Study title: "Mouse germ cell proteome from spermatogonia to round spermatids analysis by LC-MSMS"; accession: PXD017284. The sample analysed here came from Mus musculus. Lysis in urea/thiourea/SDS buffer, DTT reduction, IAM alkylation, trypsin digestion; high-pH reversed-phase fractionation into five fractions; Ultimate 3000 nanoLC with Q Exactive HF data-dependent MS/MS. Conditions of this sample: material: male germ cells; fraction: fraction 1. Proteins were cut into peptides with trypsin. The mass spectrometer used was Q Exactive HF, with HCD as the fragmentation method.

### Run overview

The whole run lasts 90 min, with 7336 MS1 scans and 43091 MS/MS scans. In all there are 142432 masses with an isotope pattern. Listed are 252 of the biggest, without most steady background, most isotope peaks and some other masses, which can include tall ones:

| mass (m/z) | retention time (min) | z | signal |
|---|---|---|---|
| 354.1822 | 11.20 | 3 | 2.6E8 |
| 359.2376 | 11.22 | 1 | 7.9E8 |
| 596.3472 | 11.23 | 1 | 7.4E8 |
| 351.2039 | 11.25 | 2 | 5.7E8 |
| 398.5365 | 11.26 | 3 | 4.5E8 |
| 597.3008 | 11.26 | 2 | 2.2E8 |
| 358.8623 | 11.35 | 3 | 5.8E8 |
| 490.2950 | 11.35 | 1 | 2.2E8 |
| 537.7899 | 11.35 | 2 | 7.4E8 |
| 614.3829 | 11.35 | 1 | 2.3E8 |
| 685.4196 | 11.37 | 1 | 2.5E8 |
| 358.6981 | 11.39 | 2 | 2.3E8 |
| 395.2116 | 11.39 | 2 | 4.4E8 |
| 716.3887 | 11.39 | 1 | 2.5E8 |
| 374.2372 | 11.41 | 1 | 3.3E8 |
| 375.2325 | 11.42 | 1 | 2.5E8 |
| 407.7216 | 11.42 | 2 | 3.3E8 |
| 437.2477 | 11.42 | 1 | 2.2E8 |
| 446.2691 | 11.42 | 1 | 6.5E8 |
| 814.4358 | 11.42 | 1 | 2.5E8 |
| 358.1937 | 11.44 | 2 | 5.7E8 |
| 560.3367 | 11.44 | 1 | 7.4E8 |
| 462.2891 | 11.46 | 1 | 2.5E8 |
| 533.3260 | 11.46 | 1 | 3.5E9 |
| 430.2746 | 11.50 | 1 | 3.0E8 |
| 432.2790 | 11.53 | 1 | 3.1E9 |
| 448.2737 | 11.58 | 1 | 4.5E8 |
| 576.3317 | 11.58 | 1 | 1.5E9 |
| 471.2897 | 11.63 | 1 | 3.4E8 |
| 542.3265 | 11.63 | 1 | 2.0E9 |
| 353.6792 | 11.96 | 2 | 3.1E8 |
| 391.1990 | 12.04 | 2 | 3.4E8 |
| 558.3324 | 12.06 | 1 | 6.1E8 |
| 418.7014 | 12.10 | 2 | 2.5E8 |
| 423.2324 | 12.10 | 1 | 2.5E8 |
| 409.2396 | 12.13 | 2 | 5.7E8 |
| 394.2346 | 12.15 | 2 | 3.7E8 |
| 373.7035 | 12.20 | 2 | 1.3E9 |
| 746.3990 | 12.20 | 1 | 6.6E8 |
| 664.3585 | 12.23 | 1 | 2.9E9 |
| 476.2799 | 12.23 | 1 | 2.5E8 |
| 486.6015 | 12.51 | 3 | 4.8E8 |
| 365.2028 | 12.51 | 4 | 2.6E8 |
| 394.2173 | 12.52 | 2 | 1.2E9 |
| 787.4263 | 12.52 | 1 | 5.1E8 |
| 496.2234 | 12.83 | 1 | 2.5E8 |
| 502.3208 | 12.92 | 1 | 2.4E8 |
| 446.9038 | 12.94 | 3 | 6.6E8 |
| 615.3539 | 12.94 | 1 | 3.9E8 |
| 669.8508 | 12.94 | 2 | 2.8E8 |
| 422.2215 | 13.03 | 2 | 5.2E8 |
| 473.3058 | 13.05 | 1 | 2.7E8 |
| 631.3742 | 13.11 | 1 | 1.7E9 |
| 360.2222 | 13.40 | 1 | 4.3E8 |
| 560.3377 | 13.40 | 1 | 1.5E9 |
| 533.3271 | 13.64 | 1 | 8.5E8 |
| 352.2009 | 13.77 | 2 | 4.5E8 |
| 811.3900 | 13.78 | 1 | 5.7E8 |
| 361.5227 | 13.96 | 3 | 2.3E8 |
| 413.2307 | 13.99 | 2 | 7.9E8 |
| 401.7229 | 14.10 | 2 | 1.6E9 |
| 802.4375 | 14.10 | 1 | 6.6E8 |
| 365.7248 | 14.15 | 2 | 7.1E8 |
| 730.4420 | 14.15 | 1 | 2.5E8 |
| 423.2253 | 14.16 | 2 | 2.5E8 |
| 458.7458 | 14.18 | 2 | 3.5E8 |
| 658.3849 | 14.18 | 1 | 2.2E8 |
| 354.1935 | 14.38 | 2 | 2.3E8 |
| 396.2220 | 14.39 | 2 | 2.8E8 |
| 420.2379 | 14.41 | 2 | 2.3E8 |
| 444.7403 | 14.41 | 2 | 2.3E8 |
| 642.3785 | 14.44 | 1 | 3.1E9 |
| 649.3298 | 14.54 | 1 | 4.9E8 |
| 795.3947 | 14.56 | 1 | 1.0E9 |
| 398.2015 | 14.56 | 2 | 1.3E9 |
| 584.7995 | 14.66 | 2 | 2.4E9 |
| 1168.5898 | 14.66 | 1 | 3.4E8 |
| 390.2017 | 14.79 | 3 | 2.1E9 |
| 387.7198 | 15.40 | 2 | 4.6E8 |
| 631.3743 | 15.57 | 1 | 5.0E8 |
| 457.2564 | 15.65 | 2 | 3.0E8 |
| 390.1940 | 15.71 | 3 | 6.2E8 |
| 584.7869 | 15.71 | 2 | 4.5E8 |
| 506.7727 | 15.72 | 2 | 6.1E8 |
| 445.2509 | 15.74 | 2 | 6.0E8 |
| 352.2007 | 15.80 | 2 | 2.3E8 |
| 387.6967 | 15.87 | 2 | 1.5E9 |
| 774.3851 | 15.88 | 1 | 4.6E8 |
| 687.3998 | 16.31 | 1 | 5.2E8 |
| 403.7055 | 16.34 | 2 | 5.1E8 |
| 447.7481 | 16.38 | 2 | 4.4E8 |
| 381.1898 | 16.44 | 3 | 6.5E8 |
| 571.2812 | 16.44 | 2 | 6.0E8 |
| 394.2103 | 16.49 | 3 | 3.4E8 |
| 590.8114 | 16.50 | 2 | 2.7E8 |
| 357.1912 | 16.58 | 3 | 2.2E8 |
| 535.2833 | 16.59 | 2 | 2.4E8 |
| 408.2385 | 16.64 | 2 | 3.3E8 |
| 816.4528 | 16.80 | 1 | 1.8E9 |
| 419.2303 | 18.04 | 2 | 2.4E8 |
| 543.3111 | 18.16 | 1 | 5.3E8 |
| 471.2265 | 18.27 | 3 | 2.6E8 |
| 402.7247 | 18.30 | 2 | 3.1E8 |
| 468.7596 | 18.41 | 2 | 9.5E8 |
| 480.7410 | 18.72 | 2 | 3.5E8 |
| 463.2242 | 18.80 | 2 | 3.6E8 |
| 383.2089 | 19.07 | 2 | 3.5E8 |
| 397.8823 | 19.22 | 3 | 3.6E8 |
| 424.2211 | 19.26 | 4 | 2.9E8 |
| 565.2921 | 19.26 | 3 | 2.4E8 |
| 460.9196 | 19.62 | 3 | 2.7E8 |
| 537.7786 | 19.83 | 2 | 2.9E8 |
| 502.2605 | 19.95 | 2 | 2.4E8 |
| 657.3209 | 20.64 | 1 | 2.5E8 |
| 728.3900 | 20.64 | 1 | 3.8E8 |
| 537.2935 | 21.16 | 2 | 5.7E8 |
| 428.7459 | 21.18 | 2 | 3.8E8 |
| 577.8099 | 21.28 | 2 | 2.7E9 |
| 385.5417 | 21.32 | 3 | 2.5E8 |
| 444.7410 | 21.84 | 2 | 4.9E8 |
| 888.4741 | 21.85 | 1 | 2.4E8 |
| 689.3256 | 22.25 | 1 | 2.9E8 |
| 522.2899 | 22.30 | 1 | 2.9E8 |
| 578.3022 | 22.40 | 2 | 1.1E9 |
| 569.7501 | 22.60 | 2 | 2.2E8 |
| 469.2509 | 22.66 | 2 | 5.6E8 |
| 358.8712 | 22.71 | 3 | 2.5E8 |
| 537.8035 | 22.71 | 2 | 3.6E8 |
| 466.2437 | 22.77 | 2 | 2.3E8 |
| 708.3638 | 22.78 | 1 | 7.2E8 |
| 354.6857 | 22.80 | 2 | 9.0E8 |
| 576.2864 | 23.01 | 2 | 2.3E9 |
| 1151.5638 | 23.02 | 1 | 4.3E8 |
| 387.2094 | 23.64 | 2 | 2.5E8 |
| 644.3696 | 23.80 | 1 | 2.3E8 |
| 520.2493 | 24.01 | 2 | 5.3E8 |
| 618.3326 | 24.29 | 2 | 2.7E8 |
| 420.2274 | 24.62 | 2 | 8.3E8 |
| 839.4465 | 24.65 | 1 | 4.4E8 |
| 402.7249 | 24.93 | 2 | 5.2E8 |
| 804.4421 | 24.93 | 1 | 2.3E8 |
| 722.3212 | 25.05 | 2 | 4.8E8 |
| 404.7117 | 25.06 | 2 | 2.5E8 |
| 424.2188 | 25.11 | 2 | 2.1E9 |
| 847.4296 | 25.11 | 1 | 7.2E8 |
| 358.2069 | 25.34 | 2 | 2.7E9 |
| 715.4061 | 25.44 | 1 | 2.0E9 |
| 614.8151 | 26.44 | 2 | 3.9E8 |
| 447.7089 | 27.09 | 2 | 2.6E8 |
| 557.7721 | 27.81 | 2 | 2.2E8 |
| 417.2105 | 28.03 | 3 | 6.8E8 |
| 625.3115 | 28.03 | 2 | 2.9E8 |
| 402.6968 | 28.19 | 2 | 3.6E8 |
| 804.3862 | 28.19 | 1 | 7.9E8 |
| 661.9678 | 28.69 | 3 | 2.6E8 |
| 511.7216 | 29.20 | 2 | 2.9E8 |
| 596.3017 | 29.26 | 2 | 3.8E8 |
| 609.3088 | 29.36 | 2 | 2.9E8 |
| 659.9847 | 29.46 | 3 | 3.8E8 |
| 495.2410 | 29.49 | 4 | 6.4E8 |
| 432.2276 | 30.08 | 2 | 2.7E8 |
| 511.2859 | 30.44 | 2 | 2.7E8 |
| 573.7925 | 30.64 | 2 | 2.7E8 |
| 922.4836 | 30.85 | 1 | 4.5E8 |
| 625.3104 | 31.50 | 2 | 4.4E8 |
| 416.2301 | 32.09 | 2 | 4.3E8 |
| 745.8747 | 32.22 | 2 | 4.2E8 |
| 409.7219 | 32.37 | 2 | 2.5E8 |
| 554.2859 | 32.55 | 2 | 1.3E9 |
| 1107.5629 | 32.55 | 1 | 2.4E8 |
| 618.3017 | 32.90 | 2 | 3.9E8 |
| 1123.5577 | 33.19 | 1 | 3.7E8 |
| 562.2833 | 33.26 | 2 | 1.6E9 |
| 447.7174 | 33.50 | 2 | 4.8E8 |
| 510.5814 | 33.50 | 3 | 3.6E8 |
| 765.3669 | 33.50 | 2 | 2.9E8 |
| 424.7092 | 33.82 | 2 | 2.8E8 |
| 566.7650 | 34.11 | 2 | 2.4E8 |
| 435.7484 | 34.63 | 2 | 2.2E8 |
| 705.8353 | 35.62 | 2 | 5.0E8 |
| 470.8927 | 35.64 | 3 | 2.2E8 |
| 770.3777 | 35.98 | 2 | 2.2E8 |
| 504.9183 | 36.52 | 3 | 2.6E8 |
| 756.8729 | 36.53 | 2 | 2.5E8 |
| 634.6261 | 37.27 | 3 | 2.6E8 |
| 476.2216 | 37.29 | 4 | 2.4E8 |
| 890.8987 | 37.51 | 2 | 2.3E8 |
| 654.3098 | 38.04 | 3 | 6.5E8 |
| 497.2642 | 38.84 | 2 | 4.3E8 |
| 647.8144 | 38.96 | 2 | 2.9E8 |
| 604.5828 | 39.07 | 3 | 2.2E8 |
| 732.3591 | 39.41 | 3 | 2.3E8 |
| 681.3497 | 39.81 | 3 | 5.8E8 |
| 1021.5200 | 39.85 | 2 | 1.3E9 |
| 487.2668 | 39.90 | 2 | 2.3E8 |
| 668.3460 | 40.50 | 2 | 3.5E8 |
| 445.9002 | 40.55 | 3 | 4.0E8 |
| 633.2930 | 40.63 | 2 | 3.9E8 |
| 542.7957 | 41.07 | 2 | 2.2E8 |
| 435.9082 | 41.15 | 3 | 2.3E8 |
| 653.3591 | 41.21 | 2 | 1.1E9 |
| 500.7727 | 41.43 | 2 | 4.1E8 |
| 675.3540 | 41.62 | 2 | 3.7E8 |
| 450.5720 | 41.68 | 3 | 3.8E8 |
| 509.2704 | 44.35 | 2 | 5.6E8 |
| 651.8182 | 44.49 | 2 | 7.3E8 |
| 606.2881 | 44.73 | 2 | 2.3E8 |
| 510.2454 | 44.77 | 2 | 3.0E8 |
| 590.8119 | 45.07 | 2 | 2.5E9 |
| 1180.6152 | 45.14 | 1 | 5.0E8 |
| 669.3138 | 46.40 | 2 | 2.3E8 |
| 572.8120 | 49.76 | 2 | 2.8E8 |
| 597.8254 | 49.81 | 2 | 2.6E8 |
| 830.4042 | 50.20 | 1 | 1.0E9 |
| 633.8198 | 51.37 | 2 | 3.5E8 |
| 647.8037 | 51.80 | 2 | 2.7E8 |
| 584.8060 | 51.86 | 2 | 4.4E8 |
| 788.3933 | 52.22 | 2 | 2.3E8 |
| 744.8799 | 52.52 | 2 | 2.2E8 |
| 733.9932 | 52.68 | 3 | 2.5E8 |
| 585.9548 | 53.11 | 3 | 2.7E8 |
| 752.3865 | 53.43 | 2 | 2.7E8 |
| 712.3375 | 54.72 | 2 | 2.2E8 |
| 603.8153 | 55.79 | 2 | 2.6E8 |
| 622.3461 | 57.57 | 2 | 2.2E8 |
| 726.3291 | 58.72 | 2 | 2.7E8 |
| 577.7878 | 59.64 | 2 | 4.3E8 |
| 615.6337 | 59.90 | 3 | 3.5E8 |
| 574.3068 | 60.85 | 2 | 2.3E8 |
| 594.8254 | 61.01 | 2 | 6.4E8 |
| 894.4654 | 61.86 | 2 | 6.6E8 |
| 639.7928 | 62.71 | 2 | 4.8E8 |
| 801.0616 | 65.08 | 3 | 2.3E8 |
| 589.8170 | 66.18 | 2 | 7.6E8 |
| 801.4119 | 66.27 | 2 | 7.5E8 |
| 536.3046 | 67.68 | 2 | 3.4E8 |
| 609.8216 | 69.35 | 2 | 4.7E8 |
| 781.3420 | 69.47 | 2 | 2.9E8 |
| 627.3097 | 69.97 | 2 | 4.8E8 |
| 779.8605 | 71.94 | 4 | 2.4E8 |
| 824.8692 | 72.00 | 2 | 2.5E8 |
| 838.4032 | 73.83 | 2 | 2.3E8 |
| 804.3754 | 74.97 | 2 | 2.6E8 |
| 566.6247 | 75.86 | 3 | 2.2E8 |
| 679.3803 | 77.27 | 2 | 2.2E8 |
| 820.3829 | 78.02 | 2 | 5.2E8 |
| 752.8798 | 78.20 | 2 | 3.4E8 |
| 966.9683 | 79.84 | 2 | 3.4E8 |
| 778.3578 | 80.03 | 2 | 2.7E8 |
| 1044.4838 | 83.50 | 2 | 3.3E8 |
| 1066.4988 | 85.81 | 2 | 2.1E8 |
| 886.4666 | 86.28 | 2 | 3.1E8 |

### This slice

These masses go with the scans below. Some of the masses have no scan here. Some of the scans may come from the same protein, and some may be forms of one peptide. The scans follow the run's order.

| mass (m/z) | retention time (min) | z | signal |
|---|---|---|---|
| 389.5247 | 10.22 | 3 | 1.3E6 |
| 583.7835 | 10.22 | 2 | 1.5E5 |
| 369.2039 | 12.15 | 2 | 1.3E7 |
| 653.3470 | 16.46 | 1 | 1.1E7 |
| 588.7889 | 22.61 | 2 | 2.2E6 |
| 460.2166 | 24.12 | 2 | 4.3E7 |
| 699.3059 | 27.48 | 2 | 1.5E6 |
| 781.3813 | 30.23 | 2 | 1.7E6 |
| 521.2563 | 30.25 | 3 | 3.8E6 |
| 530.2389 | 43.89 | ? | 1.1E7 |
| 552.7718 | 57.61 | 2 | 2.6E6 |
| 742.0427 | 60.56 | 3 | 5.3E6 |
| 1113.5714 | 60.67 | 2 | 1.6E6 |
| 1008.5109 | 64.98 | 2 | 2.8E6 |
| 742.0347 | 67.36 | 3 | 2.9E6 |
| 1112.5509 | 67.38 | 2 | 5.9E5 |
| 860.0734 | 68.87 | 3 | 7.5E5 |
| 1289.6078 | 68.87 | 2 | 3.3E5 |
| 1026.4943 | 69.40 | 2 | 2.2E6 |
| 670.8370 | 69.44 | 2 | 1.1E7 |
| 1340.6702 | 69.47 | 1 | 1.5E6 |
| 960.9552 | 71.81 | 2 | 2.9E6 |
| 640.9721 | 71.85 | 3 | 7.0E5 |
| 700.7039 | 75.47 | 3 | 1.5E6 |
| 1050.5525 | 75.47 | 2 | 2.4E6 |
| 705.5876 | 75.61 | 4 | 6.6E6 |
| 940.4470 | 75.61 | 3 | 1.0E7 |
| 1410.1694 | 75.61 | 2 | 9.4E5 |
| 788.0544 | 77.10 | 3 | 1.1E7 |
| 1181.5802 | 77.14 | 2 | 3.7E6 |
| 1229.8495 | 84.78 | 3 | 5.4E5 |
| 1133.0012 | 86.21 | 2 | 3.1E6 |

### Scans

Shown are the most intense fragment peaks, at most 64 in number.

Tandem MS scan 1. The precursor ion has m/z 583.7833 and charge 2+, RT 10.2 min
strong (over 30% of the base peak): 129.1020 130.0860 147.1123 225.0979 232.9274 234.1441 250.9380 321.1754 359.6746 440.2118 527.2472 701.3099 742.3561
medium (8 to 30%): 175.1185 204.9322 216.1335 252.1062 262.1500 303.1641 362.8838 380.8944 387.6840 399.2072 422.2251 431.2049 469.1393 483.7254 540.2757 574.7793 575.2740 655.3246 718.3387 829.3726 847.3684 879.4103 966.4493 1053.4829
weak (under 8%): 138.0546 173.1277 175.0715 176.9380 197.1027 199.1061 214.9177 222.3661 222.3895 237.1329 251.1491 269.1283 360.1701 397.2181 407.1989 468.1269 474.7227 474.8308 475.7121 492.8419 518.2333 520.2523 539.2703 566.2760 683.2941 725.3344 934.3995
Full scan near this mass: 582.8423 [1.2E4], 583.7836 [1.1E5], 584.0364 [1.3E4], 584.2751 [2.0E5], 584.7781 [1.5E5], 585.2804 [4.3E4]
Hits:
1. ISSHSQQHSR | 99%
From: Small ribosomal subunit protein bS6m (Mrps6, P58064)
Peak annotations: 173.1277 -> a2, 175.1185 -> y1, 262.1500 -> y2, 399.2072 -> y3, 407.1989 -> b4-H2O, 431.2049 -> y7-H2O++, 440.2118 -> y7++, 474.7227 -> y8-H2O++, 483.7254 -> y8++, 518.2333 -> y9-H2O++, 527.2472 -> y9++, 574.7793 -> precursor-H2O++, 575.2740 -> precursor-NH3++, 655.3246 -> y5, 725.3344 -> y6-NH3, 742.3561 -> y6, 879.4103 -> y7, 966.4493 -> y8, 1053.4829 -> y9

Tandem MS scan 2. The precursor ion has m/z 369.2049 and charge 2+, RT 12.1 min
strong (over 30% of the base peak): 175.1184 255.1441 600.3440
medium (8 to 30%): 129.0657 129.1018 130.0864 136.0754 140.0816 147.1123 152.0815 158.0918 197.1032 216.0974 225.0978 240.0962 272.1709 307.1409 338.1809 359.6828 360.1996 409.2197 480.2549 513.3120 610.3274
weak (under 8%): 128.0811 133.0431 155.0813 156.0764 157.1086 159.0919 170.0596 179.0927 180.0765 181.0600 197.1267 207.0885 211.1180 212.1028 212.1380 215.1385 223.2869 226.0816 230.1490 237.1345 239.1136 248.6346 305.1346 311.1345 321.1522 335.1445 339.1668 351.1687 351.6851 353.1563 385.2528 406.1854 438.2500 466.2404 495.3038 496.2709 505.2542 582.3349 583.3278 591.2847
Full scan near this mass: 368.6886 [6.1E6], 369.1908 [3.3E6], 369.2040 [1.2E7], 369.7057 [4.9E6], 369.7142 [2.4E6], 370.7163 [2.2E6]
Hits:
1. HTLGGPR | 65%
From: Sickle tail protein (Skt, A2AQ25), if the peptide is right
Peak annotations: 155.0813 -> internal GP, 157.1086 -> y1-H2O, 158.0918 -> y1-NH3, 175.1184 -> y1, 197.1267 -> internal TL-H2O, 211.1180 -> a2, 212.1028 -> internal GGP, 215.1385 -> internal TL, 239.1136 -> b2, 255.1441 -> y2-NH3, 272.1709 -> y2, 360.1996 -> precursor-H2O++, 409.2197 -> b4, 466.2404 -> b5, 582.3349 -> y6-H2O, 600.3440 -> y6

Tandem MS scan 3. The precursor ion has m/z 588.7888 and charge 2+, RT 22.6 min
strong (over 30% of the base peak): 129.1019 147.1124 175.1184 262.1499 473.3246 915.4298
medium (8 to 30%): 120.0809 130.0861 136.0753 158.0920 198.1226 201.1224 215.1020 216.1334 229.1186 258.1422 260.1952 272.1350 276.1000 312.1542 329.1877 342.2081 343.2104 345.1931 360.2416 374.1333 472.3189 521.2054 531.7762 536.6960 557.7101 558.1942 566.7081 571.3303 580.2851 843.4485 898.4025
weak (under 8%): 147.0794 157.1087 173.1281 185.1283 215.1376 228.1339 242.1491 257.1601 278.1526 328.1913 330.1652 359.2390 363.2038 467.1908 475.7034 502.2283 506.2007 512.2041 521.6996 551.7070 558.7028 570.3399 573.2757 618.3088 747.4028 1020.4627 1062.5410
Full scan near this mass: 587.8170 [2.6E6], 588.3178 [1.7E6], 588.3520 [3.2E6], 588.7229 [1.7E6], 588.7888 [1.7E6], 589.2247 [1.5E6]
Hits:
1. RWTEINDSR | 99%
From: FAST kinase domain-containing protein 4 (Tbrg4, Q91YM4)
Peak annotations: 157.1087 -> y1-H2O, 158.0920 -> y1-NH3, 175.1184 -> y1, 262.1499 -> y2, 502.2283 -> y8-NH3++, 573.2757 -> b4, 898.4025 -> b7-NH3, 915.4298 -> b7, 1020.4627 -> y8

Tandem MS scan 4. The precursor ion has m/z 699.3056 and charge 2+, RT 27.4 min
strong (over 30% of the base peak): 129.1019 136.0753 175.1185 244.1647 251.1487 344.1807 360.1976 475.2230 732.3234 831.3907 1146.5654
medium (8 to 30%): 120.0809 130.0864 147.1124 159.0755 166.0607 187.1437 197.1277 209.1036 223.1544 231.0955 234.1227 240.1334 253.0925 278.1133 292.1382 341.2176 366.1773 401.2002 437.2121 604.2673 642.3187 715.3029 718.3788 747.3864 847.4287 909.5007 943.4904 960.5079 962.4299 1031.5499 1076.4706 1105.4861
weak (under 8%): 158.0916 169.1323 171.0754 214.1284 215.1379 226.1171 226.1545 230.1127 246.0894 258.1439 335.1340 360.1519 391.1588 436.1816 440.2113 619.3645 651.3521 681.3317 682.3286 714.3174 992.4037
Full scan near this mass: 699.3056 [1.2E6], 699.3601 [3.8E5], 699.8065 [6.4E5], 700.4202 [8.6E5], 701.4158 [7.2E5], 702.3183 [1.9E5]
Hits:
1. TGYNMVQEN(deam)GQR | 99%
From: Probable RNA-binding protein 46 (Rbm46, P86049)
Peak annotations: 136.0753 -> immonium Y, 158.0916 -> y1-NH3, 159.0755 -> b2, 175.1185 -> y1, 335.1340 -> internal GYN, 360.1976 -> y3, 436.1816 -> b4, 475.2230 -> y4, 604.2673 -> y5, 714.3174 -> y6-H2O, 715.3029 -> y6-NH3, 732.3234 -> y6, 831.3907 -> y7, 962.4299 -> y8, 1076.4706 -> y9

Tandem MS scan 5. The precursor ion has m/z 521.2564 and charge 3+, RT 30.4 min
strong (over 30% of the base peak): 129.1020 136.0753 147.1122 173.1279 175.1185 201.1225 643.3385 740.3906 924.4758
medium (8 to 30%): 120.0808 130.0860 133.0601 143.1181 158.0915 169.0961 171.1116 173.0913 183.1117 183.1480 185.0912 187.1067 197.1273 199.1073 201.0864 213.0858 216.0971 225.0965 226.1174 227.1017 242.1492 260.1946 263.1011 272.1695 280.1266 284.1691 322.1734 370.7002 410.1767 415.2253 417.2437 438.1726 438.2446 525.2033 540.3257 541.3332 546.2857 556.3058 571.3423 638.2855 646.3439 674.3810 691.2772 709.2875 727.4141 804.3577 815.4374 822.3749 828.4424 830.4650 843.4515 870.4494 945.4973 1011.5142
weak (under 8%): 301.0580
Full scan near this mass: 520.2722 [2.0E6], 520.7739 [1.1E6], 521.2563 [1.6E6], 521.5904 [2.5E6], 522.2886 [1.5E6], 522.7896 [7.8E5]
Hits:
1. LN(deam)GQHSPSPPEIER | 95%
From: Probable RNA-binding protein 46 (Rbm46, P86049)
Peak annotations: 158.0915 -> y1-NH3, 175.1185 -> y1, 201.1225 -> a2, 322.1734 -> y5++, 370.7002 -> y6++, 410.1767 -> internal GQHS, 417.2437 -> y3, 438.1726 -> internal N(deam)GQH, 546.2857 -> y4, 638.2855 -> b6, 643.3385 -> y5, 740.3906 -> y6, 804.3577 -> b8-H2O, 822.3749 -> b8, 924.4758 -> y8, 1011.5142 -> y9

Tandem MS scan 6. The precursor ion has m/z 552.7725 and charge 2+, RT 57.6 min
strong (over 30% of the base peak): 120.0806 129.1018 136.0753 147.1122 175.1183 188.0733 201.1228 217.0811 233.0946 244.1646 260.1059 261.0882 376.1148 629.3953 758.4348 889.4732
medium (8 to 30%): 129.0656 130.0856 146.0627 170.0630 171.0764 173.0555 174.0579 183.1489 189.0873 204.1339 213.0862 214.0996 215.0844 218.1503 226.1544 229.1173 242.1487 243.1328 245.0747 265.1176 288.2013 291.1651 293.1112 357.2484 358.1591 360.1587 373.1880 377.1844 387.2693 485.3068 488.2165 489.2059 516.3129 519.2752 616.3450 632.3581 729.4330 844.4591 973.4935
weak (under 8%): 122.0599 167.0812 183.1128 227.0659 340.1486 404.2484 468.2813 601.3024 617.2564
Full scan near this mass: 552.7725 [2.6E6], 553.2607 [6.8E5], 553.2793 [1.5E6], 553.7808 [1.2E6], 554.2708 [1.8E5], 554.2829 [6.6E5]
Hits:
1. MEDIMQLPK | 99%
From: Replication protein A 14 kDa subunit (Rpa3, Q9CQ71)
Peak annotations: 129.1018 -> y1-H2O, 130.0856 -> y1-NH3, 147.1122 -> y1, 226.1544 -> y2-H2O, 233.0946 -> a2, 244.1646 -> y2, 261.0882 -> b2, 340.1486 -> internal EDI-H2O, 357.2484 -> y3, 358.1591 -> internal EDI, 360.1587 -> internal DIM, 373.1880 -> internal IMQ, 376.1148 -> b3, 468.2813 -> y4-NH3, 485.3068 -> y4, 488.2165 -> internal DIMQ, 489.2059 -> b4, 616.3450 -> y5, 729.4330 -> y6, 844.4591 -> y7, 973.4935 -> y8

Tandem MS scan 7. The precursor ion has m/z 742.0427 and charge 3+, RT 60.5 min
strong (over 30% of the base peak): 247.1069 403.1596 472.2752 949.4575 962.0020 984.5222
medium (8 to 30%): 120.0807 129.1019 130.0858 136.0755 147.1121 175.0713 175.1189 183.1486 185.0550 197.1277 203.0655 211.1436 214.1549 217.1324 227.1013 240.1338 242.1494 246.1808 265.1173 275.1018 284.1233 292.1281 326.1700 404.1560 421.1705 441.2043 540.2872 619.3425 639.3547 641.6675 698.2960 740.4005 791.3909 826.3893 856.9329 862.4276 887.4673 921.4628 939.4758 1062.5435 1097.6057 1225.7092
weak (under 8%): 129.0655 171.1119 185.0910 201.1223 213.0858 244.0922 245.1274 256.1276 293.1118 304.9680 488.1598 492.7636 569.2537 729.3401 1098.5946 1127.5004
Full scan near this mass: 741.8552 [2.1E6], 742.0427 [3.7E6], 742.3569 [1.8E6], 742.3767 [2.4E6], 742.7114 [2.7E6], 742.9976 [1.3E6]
Hits:
1. DSVPLDDQEKLPFTVVHER | 99%
From: GPI-anchor transamidase component PIGS (Pigs, Q6PD26)
Peak annotations: 120.0807 -> immonium F, 175.0713 -> a2, 175.1189 -> y1, 185.0550 -> b2-H2O, 203.0655 -> b2, 284.1233 -> b3-H2O, 326.1700 -> internal PLD, 488.1598 -> internal DDQE, 492.7636 -> y8++, 540.2872 -> y4, 569.2537 -> internal PLDDQ, 639.3547 -> y5, 641.6675 -> y16+++, 698.2960 -> internal PLDDQE, 740.4005 -> y6, 856.9329 -> y14++, 887.4673 -> y7, 962.0020 -> y16++, 984.5222 -> y8, 1097.6057 -> y9, 1225.7092 -> y10
Another precursor seems to contribute: EYQISAGDFPEVK, charge 2, m/z 741.86; its peaks: 147.1121 -> y1, 246.1808 -> y2, 293.1118 -> b2, 421.1705 -> b3, 472.2752 -> y4, 619.3425 -> y5, 791.3909 -> y7, 862.4276 -> y8, 949.4575 -> y9, 1062.5435 -> y10

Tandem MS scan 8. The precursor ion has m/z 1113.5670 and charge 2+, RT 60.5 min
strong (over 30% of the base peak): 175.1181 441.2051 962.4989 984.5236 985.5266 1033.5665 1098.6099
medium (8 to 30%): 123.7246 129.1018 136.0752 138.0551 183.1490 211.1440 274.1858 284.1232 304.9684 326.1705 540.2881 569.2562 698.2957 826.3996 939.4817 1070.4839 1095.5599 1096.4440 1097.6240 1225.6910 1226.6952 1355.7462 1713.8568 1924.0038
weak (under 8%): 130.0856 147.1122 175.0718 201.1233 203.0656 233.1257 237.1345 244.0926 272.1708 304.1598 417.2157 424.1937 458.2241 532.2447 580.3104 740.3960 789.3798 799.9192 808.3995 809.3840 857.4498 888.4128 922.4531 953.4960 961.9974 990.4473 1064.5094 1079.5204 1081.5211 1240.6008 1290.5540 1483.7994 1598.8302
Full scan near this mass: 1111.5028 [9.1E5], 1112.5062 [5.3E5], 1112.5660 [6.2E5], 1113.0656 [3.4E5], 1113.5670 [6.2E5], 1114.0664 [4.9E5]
Hits:
1. DSVPLDDQEKLPFTVVHER as its M+2 isotope | 55%
2. DSVPLDDQ(deam)EKLPFTVVHER as its M+1 isotope | 40%
Either deamidation, or the instrument picked a heavier isotope.
From: GPI-anchor transamidase component PIGS (Pigs, Q6PD26)
Peak annotations (first sequence): 175.0718 -> a2, 175.1181 -> y1, 203.0656 -> b2, 284.1232 -> b3-H2O, 304.1598 -> y2, 326.1705 -> internal PLD, 424.1937 -> y3-NH3, 540.2881 -> y4, 569.2562 -> internal PLDDQ, 698.2957 -> internal PLDDQE, 740.3960 -> y6, 961.9974 -> y16++, 962.4989 -> y16++ iso1, 984.5236 -> y8, 985.5266 -> y8 iso1, 1225.6910 -> y10, 1226.6952 -> y10 iso1, 1240.6008 -> b11

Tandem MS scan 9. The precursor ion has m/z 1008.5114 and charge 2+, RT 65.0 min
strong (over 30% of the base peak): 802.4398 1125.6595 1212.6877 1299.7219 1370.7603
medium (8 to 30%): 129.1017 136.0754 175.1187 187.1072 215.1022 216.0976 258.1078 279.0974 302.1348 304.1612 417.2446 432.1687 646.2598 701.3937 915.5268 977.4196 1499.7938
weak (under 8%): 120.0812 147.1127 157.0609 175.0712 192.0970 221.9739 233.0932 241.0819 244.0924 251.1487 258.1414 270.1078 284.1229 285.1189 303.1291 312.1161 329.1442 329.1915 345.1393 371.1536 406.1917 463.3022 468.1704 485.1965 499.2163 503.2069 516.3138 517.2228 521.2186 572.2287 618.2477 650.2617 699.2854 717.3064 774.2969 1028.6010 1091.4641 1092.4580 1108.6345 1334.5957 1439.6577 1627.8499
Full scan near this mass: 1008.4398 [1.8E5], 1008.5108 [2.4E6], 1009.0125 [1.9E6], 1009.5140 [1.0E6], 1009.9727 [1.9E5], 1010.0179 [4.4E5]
Hits:
1. DVSSQEASSPLLTGQVLER | 99%
From: Conserved oligomeric Golgi complex subunit 2 (Cog2, Q921L5)
Peak annotations: 157.0609 -> internal SS-H2O, 175.0712 -> internal SS, 175.1187 -> y1, 187.1072 -> a2, 215.1022 -> b2, 216.0976 -> internal SQ, 258.1078 -> internal QE, 284.1229 -> b3-H2O, 285.1189 -> internal SSQ-H2O, 302.1348 -> b3, 303.1291 -> internal SSQ, 304.1612 -> y2, 329.1442 -> internal QEA, 345.1393 -> internal SQE, 371.1536 -> b4-H2O, 417.2446 -> y3, 432.1687 -> internal SSQE, 499.2163 -> b5-H2O, 516.3138 -> y4, 517.2228 -> b5, 646.2598 -> b6, 699.2854 -> b7-H2O, 701.3937 -> y6, 717.3064 -> b7, 802.4398 -> y7, 915.5268 -> y8, 1028.6010 -> y9, 1108.6345 -> y10-NH3, 1125.6595 -> y10, 1212.6877 -> y11, 1299.7219 -> y12, 1370.7603 -> y13, 1499.7938 -> y14, 1627.8499 -> y15
Another precursor seems to contribute: YDATMVEINPMVEDSDGK, charge 2, m/z 1007.44; its peaks: 147.1127 -> y1, 279.0974 -> b2, 406.1917 -> y4, 521.2186 -> y5, 650.2617 -> y6, 977.4196 -> y9, 1091.4641 -> y10

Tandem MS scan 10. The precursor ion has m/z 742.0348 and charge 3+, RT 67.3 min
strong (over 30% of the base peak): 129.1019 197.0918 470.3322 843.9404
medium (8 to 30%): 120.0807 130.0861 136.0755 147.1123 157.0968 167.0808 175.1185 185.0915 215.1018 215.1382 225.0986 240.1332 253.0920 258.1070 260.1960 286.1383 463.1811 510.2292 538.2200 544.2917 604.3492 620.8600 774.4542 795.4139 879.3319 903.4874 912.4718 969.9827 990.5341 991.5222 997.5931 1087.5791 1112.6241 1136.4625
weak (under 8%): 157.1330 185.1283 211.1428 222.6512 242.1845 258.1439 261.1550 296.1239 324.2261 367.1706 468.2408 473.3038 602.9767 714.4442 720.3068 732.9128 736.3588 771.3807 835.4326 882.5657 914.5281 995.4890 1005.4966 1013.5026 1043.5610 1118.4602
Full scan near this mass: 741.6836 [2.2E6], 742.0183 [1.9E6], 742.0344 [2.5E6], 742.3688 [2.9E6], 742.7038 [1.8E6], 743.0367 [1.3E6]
Hits:
1. (ac)-TAADHPAFGRDEEAALLLER | 99%
From: Meiosis inhibitor protein 1 (Mei1, Q9D4I2)
Peak annotations: 120.0807 -> immonium F, 175.1185 -> y1, 197.0918 -> b2-H2O, 215.1018 -> b2, 258.1070 -> internal AAD, 258.1439 -> a3, 286.1383 -> b3, 510.2292 -> a5, 538.2200 -> b5, 714.4442 -> y6, 720.3068 -> b13++, 736.3588 -> precursor-NH3+++, 795.4139 -> y14++, 835.4326 -> y15-NH3++, 843.9404 -> y15++, 912.4718 -> y16++, 914.5281 -> y8, 969.9827 -> y17++, 1005.4966 -> y18++, 1043.5610 -> y9
Another precursor seems to contribute: EKPSYDTEADPSEGLMNVLK, charge 3, m/z 741.68; its peaks: 147.1123 -> y1, 260.1960 -> y2, 473.3038 -> y4, 604.3492 -> y5, 774.4542 -> y7, 903.4874 -> y8, 1087.5791 -> y10, 1136.4625 -> b10

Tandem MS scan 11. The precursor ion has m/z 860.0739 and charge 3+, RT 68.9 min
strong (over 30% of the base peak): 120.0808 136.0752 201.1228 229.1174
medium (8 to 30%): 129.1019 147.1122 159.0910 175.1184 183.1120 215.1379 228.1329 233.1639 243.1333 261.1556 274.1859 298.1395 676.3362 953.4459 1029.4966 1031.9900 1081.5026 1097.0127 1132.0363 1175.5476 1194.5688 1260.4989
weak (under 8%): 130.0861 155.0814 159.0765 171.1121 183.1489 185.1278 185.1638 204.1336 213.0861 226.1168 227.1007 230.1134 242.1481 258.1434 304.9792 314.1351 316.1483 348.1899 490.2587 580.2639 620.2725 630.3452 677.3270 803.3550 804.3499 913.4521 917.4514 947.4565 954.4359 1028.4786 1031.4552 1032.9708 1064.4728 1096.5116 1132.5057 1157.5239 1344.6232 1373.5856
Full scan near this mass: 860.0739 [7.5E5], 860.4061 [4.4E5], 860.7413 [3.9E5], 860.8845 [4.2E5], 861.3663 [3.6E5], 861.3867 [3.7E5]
Hits:
1. DISAETEREPQQLQNYWSEVR | 99%
From: Protein FAM193A (Fam193a, Q3UMC7)
Peak annotations: 136.0752 -> immonium Y, 159.0765 -> internal SA, 159.0910 -> immonium W, 175.1184 -> y1, 201.1228 -> a2, 226.1168 -> internal PQ, 227.1007 -> internal EP, 229.1174 -> b2, 242.1481 -> internal QL, 274.1859 -> y2, 298.1395 -> b3-H2O, 316.1483 -> b3, 490.2587 -> y4, 620.2725 -> b11-NH3++, 676.3362 -> y5, 953.4459 -> y7, 1031.4552 -> b9, 1031.9900 -> y16++, 1064.4728 -> y8-NH3, 1081.5026 -> y8, 1096.5116 -> y17++, 1132.0363 -> y18++, 1175.5476 -> y19++, 1194.5688 -> y9

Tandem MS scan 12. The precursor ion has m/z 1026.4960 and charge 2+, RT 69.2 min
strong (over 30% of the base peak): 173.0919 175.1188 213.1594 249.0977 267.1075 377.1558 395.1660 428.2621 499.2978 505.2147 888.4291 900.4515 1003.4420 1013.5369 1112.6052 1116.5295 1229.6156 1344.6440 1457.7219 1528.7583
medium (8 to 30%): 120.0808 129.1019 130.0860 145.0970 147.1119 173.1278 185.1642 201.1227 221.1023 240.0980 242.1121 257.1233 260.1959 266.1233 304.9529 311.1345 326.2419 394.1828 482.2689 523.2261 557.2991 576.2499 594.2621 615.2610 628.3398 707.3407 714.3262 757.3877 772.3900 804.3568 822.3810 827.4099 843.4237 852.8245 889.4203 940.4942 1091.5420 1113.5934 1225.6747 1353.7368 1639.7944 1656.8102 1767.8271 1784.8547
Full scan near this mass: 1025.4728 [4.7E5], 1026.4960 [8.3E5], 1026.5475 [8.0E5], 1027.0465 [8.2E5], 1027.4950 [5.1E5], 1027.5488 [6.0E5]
Hits:
1. EHQQALDILDMEEPINR as its M+1 isotope | 99%
From: Cell division cycle protein 16 homolog (Cdc16, Q8R349)
Peak annotations: 175.1188 -> y1, 249.0977 -> b2-H2O, 257.1233 -> internal QQ, 266.1233 -> internal HQ, 267.1075 -> b2, 377.1558 -> b3-H2O, 394.1828 -> internal HQQ, 395.1660 -> b3, 482.2689 -> y4-NH3, 499.2978 -> y4, 505.2147 -> b4-H2O, 523.2261 -> b4, 576.2499 -> b5-H2O, 594.2621 -> b5, 628.3398 -> y5, 707.3407 -> b6, 757.3877 -> y6, 804.3568 -> b7-H2O, 822.3810 -> b7, 888.4291 -> y7, 1003.4420 -> y8, 1116.5295 -> y9, 1229.6156 -> y10, 1344.6440 -> y11, 1457.7219 -> y12, 1528.7583 -> y13, 1639.7944 -> y14-NH3, 1656.8102 -> y14, 1767.8271 -> y15-NH3, 1784.8547 -> y15

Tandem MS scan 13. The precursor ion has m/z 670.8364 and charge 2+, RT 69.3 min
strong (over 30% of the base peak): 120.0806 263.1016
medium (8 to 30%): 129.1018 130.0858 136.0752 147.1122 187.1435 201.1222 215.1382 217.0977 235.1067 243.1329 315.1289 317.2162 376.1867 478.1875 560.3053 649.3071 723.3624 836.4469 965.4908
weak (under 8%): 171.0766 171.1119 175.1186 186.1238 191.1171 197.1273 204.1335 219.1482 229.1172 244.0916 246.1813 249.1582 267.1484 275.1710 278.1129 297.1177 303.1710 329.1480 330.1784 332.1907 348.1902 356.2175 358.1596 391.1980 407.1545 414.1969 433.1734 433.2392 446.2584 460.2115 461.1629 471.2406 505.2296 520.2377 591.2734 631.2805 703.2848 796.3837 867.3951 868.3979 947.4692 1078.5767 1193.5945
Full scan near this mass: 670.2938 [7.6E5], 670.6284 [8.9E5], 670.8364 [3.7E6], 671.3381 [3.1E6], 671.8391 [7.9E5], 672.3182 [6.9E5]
Hits:
1. FDLELYNEAVK | 99%
From: Replication protein A 14 kDa subunit (Rpa3, Q9CQ71)
Peak annotations: 120.0806 -> immonium F, 129.1018 -> y1-H2O, 130.0858 -> y1-NH3, 136.0752 -> immonium Y, 147.1122 -> y1, 171.1119 -> internal AV, 201.1222 -> internal DL-CO, 215.1382 -> internal LE-CO, 229.1172 -> internal DL, 235.1067 -> a2, 243.1329 -> internal LE, 244.0916 -> internal NE, 246.1813 -> y2, 263.1016 -> b2, 278.1129 -> internal YN, 297.1177 -> internal NEA-H2O, 315.1289 -> internal NEA, 317.2162 -> y3, 348.1902 -> a3, 356.2175 -> internal LEL, 358.1596 -> internal DLE, 376.1867 -> b3, 391.1980 -> internal LYN, 407.1545 -> internal YNE, 414.1969 -> internal NEAV, 446.2584 -> y4, 471.2406 -> internal DLEL, 505.2296 -> b4, 520.2377 -> internal ELYN, 560.3053 -> y5, 723.3624 -> y6, 836.4469 -> y7, 947.4692 -> y8-H2O, 965.4908 -> y8, 1078.5767 -> y9, 1193.5945 -> y10

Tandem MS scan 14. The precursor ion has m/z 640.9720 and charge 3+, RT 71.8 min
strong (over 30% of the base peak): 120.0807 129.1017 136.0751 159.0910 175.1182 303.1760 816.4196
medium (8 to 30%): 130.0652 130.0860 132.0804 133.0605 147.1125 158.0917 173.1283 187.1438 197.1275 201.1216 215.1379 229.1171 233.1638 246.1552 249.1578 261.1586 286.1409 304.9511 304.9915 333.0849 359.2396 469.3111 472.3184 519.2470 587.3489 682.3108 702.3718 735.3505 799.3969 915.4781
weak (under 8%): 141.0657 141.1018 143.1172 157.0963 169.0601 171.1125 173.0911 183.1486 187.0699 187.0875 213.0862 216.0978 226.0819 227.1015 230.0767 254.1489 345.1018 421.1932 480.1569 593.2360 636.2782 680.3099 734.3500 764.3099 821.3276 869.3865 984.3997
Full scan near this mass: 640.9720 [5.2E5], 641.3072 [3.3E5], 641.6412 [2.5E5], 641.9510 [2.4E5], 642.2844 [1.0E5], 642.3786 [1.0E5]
Hits:
1. IFC(cam)GDLGNEVNDDILAR | 99%
From: RNA-binding protein 42 (Rbm42, Q91V81)
Peak annotations: 120.0807 -> immonium F, 158.0917 -> y1-NH3, 175.1182 -> y1, 233.1638 -> a2, 246.1552 -> y2, 261.1586 -> b2, 286.1409 -> internal GDL, 333.0849 -> internal C(cam)GD, 345.1018 -> internal NDD, 359.2396 -> y3, 421.1932 -> b3, 472.3184 -> y4, 587.3489 -> y5, 593.2360 -> b5, 702.3718 -> y6, 799.3969 -> y7-NH3, 816.4196 -> y7, 915.4781 -> y8

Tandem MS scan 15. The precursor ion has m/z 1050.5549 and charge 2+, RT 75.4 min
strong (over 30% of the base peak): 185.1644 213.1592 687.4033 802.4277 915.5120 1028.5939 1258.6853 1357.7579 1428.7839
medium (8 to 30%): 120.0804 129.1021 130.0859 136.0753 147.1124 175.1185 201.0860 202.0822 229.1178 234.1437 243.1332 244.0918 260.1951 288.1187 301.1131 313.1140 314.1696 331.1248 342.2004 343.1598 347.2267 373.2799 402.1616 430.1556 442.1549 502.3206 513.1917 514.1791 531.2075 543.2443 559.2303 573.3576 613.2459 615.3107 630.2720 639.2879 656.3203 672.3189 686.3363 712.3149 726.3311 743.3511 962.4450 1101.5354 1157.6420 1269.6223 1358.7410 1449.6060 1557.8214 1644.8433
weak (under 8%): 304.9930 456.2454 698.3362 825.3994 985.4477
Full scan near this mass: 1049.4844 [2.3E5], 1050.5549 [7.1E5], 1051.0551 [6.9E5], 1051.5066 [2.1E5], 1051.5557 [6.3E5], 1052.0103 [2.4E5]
Hits:
1. IVENSEAVTEILN(deam)NAELLK | 95%
From: 26S proteasome non-ATPase regulatory subunit 5 (Psmd5, Q8BJY1)
Peak annotations: 129.1021 -> y1-H2O, 130.0859 -> y1-NH3, 147.1124 -> y1, 185.1644 -> a2, 201.0860 -> internal EA, 202.0822 -> internal NS, 213.1592 -> b2, 229.1178 -> internal VE, 243.1332 -> internal EI, 244.0918 -> internal EN, 260.1951 -> y2, 288.1187 -> internal SEA, 301.1131 -> internal N(deam)NA, 313.1140 -> internal ENS-H2O, 314.1696 -> internal AEL, 331.1248 -> internal ENS, 342.2004 -> b3, 343.1598 -> internal VEN, 373.2799 -> y3, 402.1616 -> internal NSEA, 430.1556 -> internal N(deam)NAE, 456.2454 -> b4, 502.3206 -> y4, 573.3576 -> y5, 672.3189 -> b6, 687.4033 -> y6, 726.3311 -> b7-NH3, 743.3511 -> b7, 802.4277 -> y7, 825.3994 -> b8-NH3, 915.5120 -> y8, 1028.5939 -> y9, 1157.6420 -> y10, 1258.6853 -> y11, 1357.7579 -> y12, 1428.7839 -> y13, 1557.8214 -> y14, 1644.8433 -> y15

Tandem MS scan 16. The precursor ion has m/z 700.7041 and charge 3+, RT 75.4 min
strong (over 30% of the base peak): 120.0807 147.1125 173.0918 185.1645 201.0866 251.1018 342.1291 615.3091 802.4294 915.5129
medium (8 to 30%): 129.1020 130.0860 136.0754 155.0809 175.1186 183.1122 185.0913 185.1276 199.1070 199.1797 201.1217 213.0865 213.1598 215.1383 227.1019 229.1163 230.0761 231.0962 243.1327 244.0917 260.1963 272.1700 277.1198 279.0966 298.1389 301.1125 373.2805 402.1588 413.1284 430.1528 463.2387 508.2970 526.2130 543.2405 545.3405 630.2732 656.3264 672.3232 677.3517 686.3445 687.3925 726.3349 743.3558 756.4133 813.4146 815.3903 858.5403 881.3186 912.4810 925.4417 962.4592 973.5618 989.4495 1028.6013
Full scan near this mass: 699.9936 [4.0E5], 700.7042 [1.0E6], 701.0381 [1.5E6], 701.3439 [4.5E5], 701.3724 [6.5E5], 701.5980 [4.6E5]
Same neutral mass as scan 15, in a different charge state and at about the same time. The peaks in common include scan 15's b6, b7, y1, y2, y3, y7, y8 and y9.
Hits:
1. IVENSEAVTEILN(deam)NAELLK | 90%
2. IVENSEAVTEILNN(deam)AELLK | 10%
Same sequence; the site is what is uncertain.
From: 26S proteasome non-ATPase regulatory subunit 5 (Psmd5, Q8BJY1)
Peak annotations (first sequence): 129.1020 -> y1-H2O, 130.0860 -> y1-NH3, 147.1125 -> y1, 185.1645 -> a2, 213.1598 -> b2, 260.1963 -> y2, 301.1125 -> internal N(deam)NA, 373.2805 -> y3, 402.1588 -> internal NSEA, 430.1528 -> internal N(deam)NAE, 672.3232 -> b6, 726.3349 -> b7-NH3, 743.3558 -> b7, 802.4294 -> y7, 915.5129 -> y8, 1028.6013 -> y9

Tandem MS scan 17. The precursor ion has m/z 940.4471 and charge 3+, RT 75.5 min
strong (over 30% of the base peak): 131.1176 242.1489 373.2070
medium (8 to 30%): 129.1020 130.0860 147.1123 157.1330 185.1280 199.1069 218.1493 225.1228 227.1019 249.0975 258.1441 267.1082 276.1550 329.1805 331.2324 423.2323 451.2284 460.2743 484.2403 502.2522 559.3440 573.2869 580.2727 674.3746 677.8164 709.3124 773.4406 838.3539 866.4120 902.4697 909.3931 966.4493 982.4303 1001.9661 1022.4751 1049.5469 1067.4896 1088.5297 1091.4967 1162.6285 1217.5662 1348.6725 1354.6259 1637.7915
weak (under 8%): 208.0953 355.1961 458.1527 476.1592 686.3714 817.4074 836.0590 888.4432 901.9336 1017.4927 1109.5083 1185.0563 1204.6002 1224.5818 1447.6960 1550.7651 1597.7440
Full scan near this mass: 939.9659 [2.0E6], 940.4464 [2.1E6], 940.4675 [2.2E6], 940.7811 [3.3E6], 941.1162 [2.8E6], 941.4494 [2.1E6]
Hits:
1. ALEHEEEALSLGSVHEAEAMLAEPEK | 99%
From: GPI-anchor transamidase component PIGS (Pigs, Q6PD26)
Peak annotations: 129.1020 -> y1-H2O, 130.0860 -> y1-NH3, 147.1123 -> y1, 157.1330 -> a2, 185.1280 -> b2, 199.1069 -> internal EP-CO, 227.1019 -> internal EP, 249.0975 -> internal EH-H2O, 258.1441 -> y2-H2O, 267.1082 -> internal EH, 276.1550 -> y2, 355.1961 -> y3-H2O, 373.2070 -> y3, 423.2323 -> a4, 451.2284 -> b4, 484.2403 -> y4-H2O, 502.2522 -> y4, 573.2869 -> y5, 580.2727 -> b5, 677.8164 -> y12++, 686.3714 -> y6, 709.3124 -> b6, 817.4074 -> y7, 836.0590 -> y23+++, 838.3539 -> b7, 866.4120 -> b16++, 888.4432 -> y8, 901.9336 -> b17++, 909.3931 -> b8, 966.4493 -> b18++, 1001.9661 -> b19++, 1017.4927 -> y9, 1022.4751 -> b9, 1067.4896 -> b20++, 1088.5297 -> y10, 1091.4967 -> b10-H2O, 1109.5083 -> b10, 1185.0563 -> y22++, 1217.5662 -> y11, 1354.6259 -> y12, 1447.6960 -> b14-H2O, 1597.7440 -> y15
Another precursor seems to contribute: LQSSDGEIFEVDVEIAK, charge 2, m/z 939.97; its peaks: 218.1493 -> y2, 242.1489 -> b2, 329.1805 -> b3, 331.2324 -> y3, 460.2743 -> y4, 559.3440 -> y5, 674.3746 -> y6, 773.4406 -> y7, 1049.5469 -> y9, 1162.6285 -> y10, 1637.7915 -> y15

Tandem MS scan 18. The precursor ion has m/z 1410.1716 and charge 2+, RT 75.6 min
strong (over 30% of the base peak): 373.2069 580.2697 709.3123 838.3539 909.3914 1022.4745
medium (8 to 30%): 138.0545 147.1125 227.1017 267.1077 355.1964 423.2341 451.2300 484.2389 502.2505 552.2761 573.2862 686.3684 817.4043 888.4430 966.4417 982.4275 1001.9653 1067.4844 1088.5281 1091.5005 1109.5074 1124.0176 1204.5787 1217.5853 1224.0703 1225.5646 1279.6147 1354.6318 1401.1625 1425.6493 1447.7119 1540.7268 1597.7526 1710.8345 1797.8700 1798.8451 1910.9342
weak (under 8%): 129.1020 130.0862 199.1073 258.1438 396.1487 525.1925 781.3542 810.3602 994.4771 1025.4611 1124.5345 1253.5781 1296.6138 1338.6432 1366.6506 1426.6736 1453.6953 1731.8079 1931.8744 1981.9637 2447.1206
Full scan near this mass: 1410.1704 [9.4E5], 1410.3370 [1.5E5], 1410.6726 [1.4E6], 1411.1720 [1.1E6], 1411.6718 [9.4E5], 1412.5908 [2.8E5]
Same neutral mass as scan 17, in a different charge state and at about the same time. Recurring here: scan 17's y5, y6, y7, y8, y10, y11, y12 and y15.
Hits:
1. ALEHEEEALSLGSVHEAEAMLAEPEK | 99%
From: GPI-anchor transamidase component PIGS (Pigs, Q6PD26)
Peak annotations: 129.1020 -> y1-H2O, 130.0862 -> y1-NH3, 147.1125 -> y1, 199.1073 -> internal EP-CO, 227.1017 -> internal EP, 258.1438 -> y2-H2O, 267.1077 -> internal EH, 355.1964 -> y3-H2O, 373.2069 -> y3, 396.1487 -> internal EHE, 423.2341 -> a4, 451.2300 -> b4, 484.2389 -> y4-H2O, 502.2505 -> y4, 525.1925 -> internal EHEE, 552.2761 -> a5, 573.2862 -> y5, 580.2697 -> b5, 686.3684 -> y6, 709.3123 -> b6, 810.3602 -> a7, 817.4043 -> y7, 838.3539 -> b7, 888.4430 -> y8, 909.3914 -> b8, 966.4417 -> b18++, 994.4771 -> a9, 1001.9653 -> b19++, 1022.4745 -> b9, 1067.4844 -> b20++, 1088.5281 -> y10, 1091.5005 -> b10-H2O, 1109.5074 -> b10, 1124.0176 -> b21++, 1204.5787 -> b11-H2O, 1217.5853 -> y11, 1224.0703 -> b23++, 1253.5781 -> y23++, 1279.6147 -> b12, 1338.6432 -> a13, 1354.6318 -> y12, 1366.6506 -> b13, 1401.1625 -> precursor-H2O++, 1447.7119 -> b14-H2O, 1453.6953 -> y13, 1540.7268 -> y14, 1597.7526 -> y15, 1710.8345 -> y16, 1731.8079 -> b16, 1797.8700 -> y17, 1910.9342 -> y18, 1931.8744 -> b18, 1981.9637 -> y19, 2447.1206 -> b23

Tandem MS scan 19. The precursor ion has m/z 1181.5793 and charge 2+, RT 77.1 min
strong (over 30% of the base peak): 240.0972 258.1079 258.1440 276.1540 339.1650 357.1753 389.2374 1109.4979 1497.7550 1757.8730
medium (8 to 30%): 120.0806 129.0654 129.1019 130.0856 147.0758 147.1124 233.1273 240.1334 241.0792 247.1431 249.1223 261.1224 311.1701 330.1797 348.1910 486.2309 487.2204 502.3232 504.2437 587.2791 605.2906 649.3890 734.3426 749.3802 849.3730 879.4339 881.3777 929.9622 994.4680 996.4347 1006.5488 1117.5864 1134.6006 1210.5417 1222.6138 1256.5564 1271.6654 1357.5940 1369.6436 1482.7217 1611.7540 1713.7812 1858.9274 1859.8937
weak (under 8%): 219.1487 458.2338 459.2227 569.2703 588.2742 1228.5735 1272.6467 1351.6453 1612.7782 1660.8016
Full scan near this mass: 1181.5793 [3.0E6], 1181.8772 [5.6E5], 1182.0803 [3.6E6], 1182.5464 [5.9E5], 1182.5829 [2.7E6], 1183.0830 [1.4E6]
Hits:
1. EQVFTPYPEHQELDFLIEK | 99%
From: FAST kinase domain-containing protein 4 (Tbrg4, Q91YM4)
Peak annotations: 120.0806 -> immonium F, 129.1019 -> y1-H2O, 130.0856 -> y1-NH3, 147.1124 -> y1, 219.1487 -> internal VF-CO, 233.1273 -> internal PY-CO, 240.0972 -> b2-H2O, 241.0792 -> b2-NH3, 247.1431 -> internal VF, 249.1223 -> internal FT, 258.1079 -> b2, 258.1440 -> y2-H2O, 261.1224 -> internal PY, 276.1540 -> y2, 330.1797 -> internal VFT-H2O, 339.1650 -> b3-H2O, 348.1910 -> internal VFT, 357.1753 -> b3, 389.2374 -> y3, 459.2227 -> internal TPYP, 486.2309 -> b4-H2O, 487.2204 -> b4-NH3, 502.3232 -> y4, 504.2437 -> b4, 587.2791 -> b5-H2O, 605.2906 -> b5, 649.3890 -> y5, 734.3426 -> internal PEHQEL, 749.3802 -> y12++, 879.4339 -> y14++, 929.9622 -> y15++, 1006.5488 -> y8, 1117.5864 -> y9-NH3, 1134.6006 -> y9, 1210.5417 -> b10-H2O, 1228.5735 -> b10, 1271.6654 -> y10, 1497.7550 -> y12, 1660.8016 -> y13, 1713.7812 -> b14, 1757.8730 -> y14, 1858.9274 -> y15

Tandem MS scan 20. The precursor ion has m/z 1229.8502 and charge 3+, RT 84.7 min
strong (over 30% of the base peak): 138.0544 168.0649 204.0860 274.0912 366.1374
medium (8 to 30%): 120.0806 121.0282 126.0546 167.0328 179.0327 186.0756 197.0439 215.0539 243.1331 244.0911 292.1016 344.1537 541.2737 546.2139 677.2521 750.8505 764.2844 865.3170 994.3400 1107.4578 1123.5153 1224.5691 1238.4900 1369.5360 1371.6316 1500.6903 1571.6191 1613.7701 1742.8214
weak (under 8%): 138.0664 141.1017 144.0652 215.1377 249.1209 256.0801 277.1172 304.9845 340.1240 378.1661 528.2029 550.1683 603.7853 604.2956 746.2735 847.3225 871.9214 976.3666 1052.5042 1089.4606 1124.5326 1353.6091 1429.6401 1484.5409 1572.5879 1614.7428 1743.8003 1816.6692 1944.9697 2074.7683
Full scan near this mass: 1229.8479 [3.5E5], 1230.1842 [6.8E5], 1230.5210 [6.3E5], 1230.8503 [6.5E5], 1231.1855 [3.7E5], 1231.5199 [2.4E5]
Hits:
1. APESRPNLEETFEIEMNESDMMLETSMSDHST | 90%
From: Cell division cycle protein 16 homolog (Cdc16, Q8R349)
Peak annotations: 120.0806 -> immonium F, 141.1017 -> a2, 340.1240 -> internal SDH, 344.1537 -> y3, 378.1661 -> internal ETF, 528.2029 -> y5-H2O, 541.2737 -> b5, 546.2139 -> y5, 603.7853 -> b11-H2O++, 677.2521 -> y6, 746.2735 -> y7-H2O, 750.8505 -> b13++, 764.2844 -> y7, 847.3225 -> y8-H2O, 871.9214 -> b15++, 976.3666 -> y9-H2O, 1089.4606 -> y10-H2O, 1107.4578 -> y10, 1224.5691 -> b11, 1238.4900 -> y11, 1369.5360 -> y12, 1371.6316 -> b12, 1484.5409 -> y13, 1500.6903 -> b13, 1571.6191 -> y14, 1613.7701 -> b14, 1742.8214 -> b15, 2074.7683 -> y18

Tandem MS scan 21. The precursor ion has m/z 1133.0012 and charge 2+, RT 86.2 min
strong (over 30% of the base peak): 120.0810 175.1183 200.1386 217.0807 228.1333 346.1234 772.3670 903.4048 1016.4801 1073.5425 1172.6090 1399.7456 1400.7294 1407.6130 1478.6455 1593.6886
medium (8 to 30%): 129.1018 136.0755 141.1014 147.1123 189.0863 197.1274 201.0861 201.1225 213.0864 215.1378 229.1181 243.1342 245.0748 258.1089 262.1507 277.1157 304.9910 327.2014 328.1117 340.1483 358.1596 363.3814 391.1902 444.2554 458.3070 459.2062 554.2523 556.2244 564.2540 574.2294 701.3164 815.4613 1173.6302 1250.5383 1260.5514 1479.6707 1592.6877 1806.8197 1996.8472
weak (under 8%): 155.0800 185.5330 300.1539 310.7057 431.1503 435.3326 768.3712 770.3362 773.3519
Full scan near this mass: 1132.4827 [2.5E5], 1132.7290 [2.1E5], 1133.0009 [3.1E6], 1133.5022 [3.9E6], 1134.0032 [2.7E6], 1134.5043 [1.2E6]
Hits:
1. SEELDVNAFEDIMAFYESR | 99%
From: Isoform 2 of Unconventional myosin-IXb (Myo9b, Q9QY06-2) (or a close relative)
Peak annotations: 120.0810 -> immonium F, 136.0755 -> immonium Y, 175.1183 -> y1, 189.0863 -> a2, 201.1225 -> internal LD-CO, 215.1378 -> internal EL-CO, 217.0807 -> b2, 229.1181 -> internal LD, 243.1342 -> internal EL, 245.0748 -> internal ED, 262.1507 -> y2, 277.1157 -> internal FE, 328.1117 -> b3-H2O, 340.1483 -> internal ELD-H2O, 346.1234 -> b3, 358.1596 -> internal ELD, 391.1902 -> y3, 459.2062 -> b4, 554.2523 -> y4, 556.2244 -> b5-H2O, 574.2294 -> b5, 701.3164 -> y5, 772.3670 -> y6, 903.4048 -> y7, 1016.4801 -> y8, 1260.5514 -> y10, 1407.6130 -> y11, 1478.6455 -> y12, 1592.6877 -> y13, 1593.6886 -> y13 iso1, 1806.8197 -> y15

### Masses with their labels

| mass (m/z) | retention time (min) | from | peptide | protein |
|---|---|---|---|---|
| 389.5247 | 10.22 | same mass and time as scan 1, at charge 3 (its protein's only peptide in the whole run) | ISSHSQQHSR | Mrps6 (rests on one peptide) |
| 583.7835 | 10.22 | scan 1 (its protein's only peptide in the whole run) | ISSHSQQHSR | Mrps6 (rests on one peptide) |
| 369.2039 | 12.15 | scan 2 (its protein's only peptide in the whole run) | HTLGGPR (uncertain) | Skt, if the peptide is right (rests on one peptide) |
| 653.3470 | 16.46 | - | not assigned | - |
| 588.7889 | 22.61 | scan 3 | RWTEINDSR | Tbrg4 |
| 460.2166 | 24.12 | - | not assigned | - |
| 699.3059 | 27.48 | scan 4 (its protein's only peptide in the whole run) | TGYNMVQEN(deam)GQR | Rbm46 (rests on one peptide) |
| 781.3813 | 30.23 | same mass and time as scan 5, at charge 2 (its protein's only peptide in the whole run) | LN(deam)GQHSPSPPEIER | Rbm46 (rests on one peptide) |
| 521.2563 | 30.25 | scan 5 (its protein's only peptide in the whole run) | LN(deam)GQHSPSPPEIER | Rbm46 (rests on one peptide) |
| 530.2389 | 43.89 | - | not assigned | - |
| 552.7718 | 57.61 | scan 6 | MEDIMQLPK | Rpa3 |
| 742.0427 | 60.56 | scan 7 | DSVPLDDQEKLPFTVVHER | Pigs |
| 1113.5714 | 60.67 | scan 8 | DSVPLDDQEKLPFTVVHER as its M+2 isotope (uncertain) | Pigs |
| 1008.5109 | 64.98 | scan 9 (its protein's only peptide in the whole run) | DVSSQEASSPLLTGQVLER | Cog2 (rests on one peptide) |
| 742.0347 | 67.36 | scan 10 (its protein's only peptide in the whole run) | (ac)-TAADHPAFGRDEEAALLLER | Mei1 (rests on one peptide) |
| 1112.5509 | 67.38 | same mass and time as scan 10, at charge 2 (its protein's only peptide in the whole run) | (ac)-TAADHPAFGRDEEAALLLER | Mei1 (rests on one peptide) |
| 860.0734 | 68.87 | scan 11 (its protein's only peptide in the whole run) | DISAETEREPQQLQNYWSEVR | Fam193a (rests on one peptide) |
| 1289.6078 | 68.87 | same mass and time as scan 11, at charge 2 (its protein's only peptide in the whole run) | DISAETEREPQQLQNYWSEVR | Fam193a (rests on one peptide) |
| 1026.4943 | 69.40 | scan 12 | EHQQALDILDMEEPINR as its M+1 isotope | Cdc16 |
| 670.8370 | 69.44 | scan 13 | FDLELYNEAVK | Rpa3 |
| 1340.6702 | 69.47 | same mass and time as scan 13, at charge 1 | FDLELYNEAVK | Rpa3 |
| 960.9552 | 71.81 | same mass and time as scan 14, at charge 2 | IFC(cam)GDLGNEVNDDILAR | Rbm42 |
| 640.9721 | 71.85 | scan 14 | IFC(cam)GDLGNEVNDDILAR | Rbm42 |
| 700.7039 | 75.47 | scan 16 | IVENSEAVTEILN(deam)NAELLK (site uncertain) | Psmd5 |
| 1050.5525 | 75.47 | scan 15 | IVENSEAVTEILN(deam)NAELLK | Psmd5 |
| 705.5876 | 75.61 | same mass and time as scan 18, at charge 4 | ALEHEEEALSLGSVHEAEAMLAEPEK | Pigs |
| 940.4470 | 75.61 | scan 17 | ALEHEEEALSLGSVHEAEAMLAEPEK | Pigs |
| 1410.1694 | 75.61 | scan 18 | ALEHEEEALSLGSVHEAEAMLAEPEK | Pigs |
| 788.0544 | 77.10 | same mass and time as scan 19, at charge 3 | EQVFTPYPEHQELDFLIEK | Tbrg4 |
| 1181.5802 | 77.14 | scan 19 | EQVFTPYPEHQELDFLIEK | Tbrg4 |
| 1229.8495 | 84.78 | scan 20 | APESRPNLEETFEIEMNESDMMLETSMSDHST | Cdc16 |
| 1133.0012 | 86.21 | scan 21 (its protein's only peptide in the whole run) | SEELDVNAFEDIMAFYESR | Myo9b (or a close relative) (rests on one peptide) |

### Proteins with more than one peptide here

- Scans 3 and 19: 2 peptides of FAST kinase domain-containing protein 4 (Tbrg4, Q91YM4). These scans cover residues 58-76 and 212-220 of its 630 residues.
- Scans 4 and 5: 2 peptides of Probable RNA-binding protein 46 (Rbm46, P86049). These scans cover residues 32-43 and 354-367 of its 533 residues.
- Scans 6 and 13: 2 peptides of Replication protein A 14 kDa subunit (Rpa3, Q9CQ71). These scans cover residues 1-9 and 94-104 of its 121 residues.
- Scans 7, 8, 17 and 18: 2 peptides of GPI-anchor transamidase component PIGS (Pigs, Q6PD26). These scans cover residues 72-90 and 111-136 of its 555 residues.
- Scans 12 and 20: 2 peptides of Cell division cycle protein 16 homolog (Cdc16, Q8R349). These scans cover residues 85-101 and 589-620 of its 620 residues.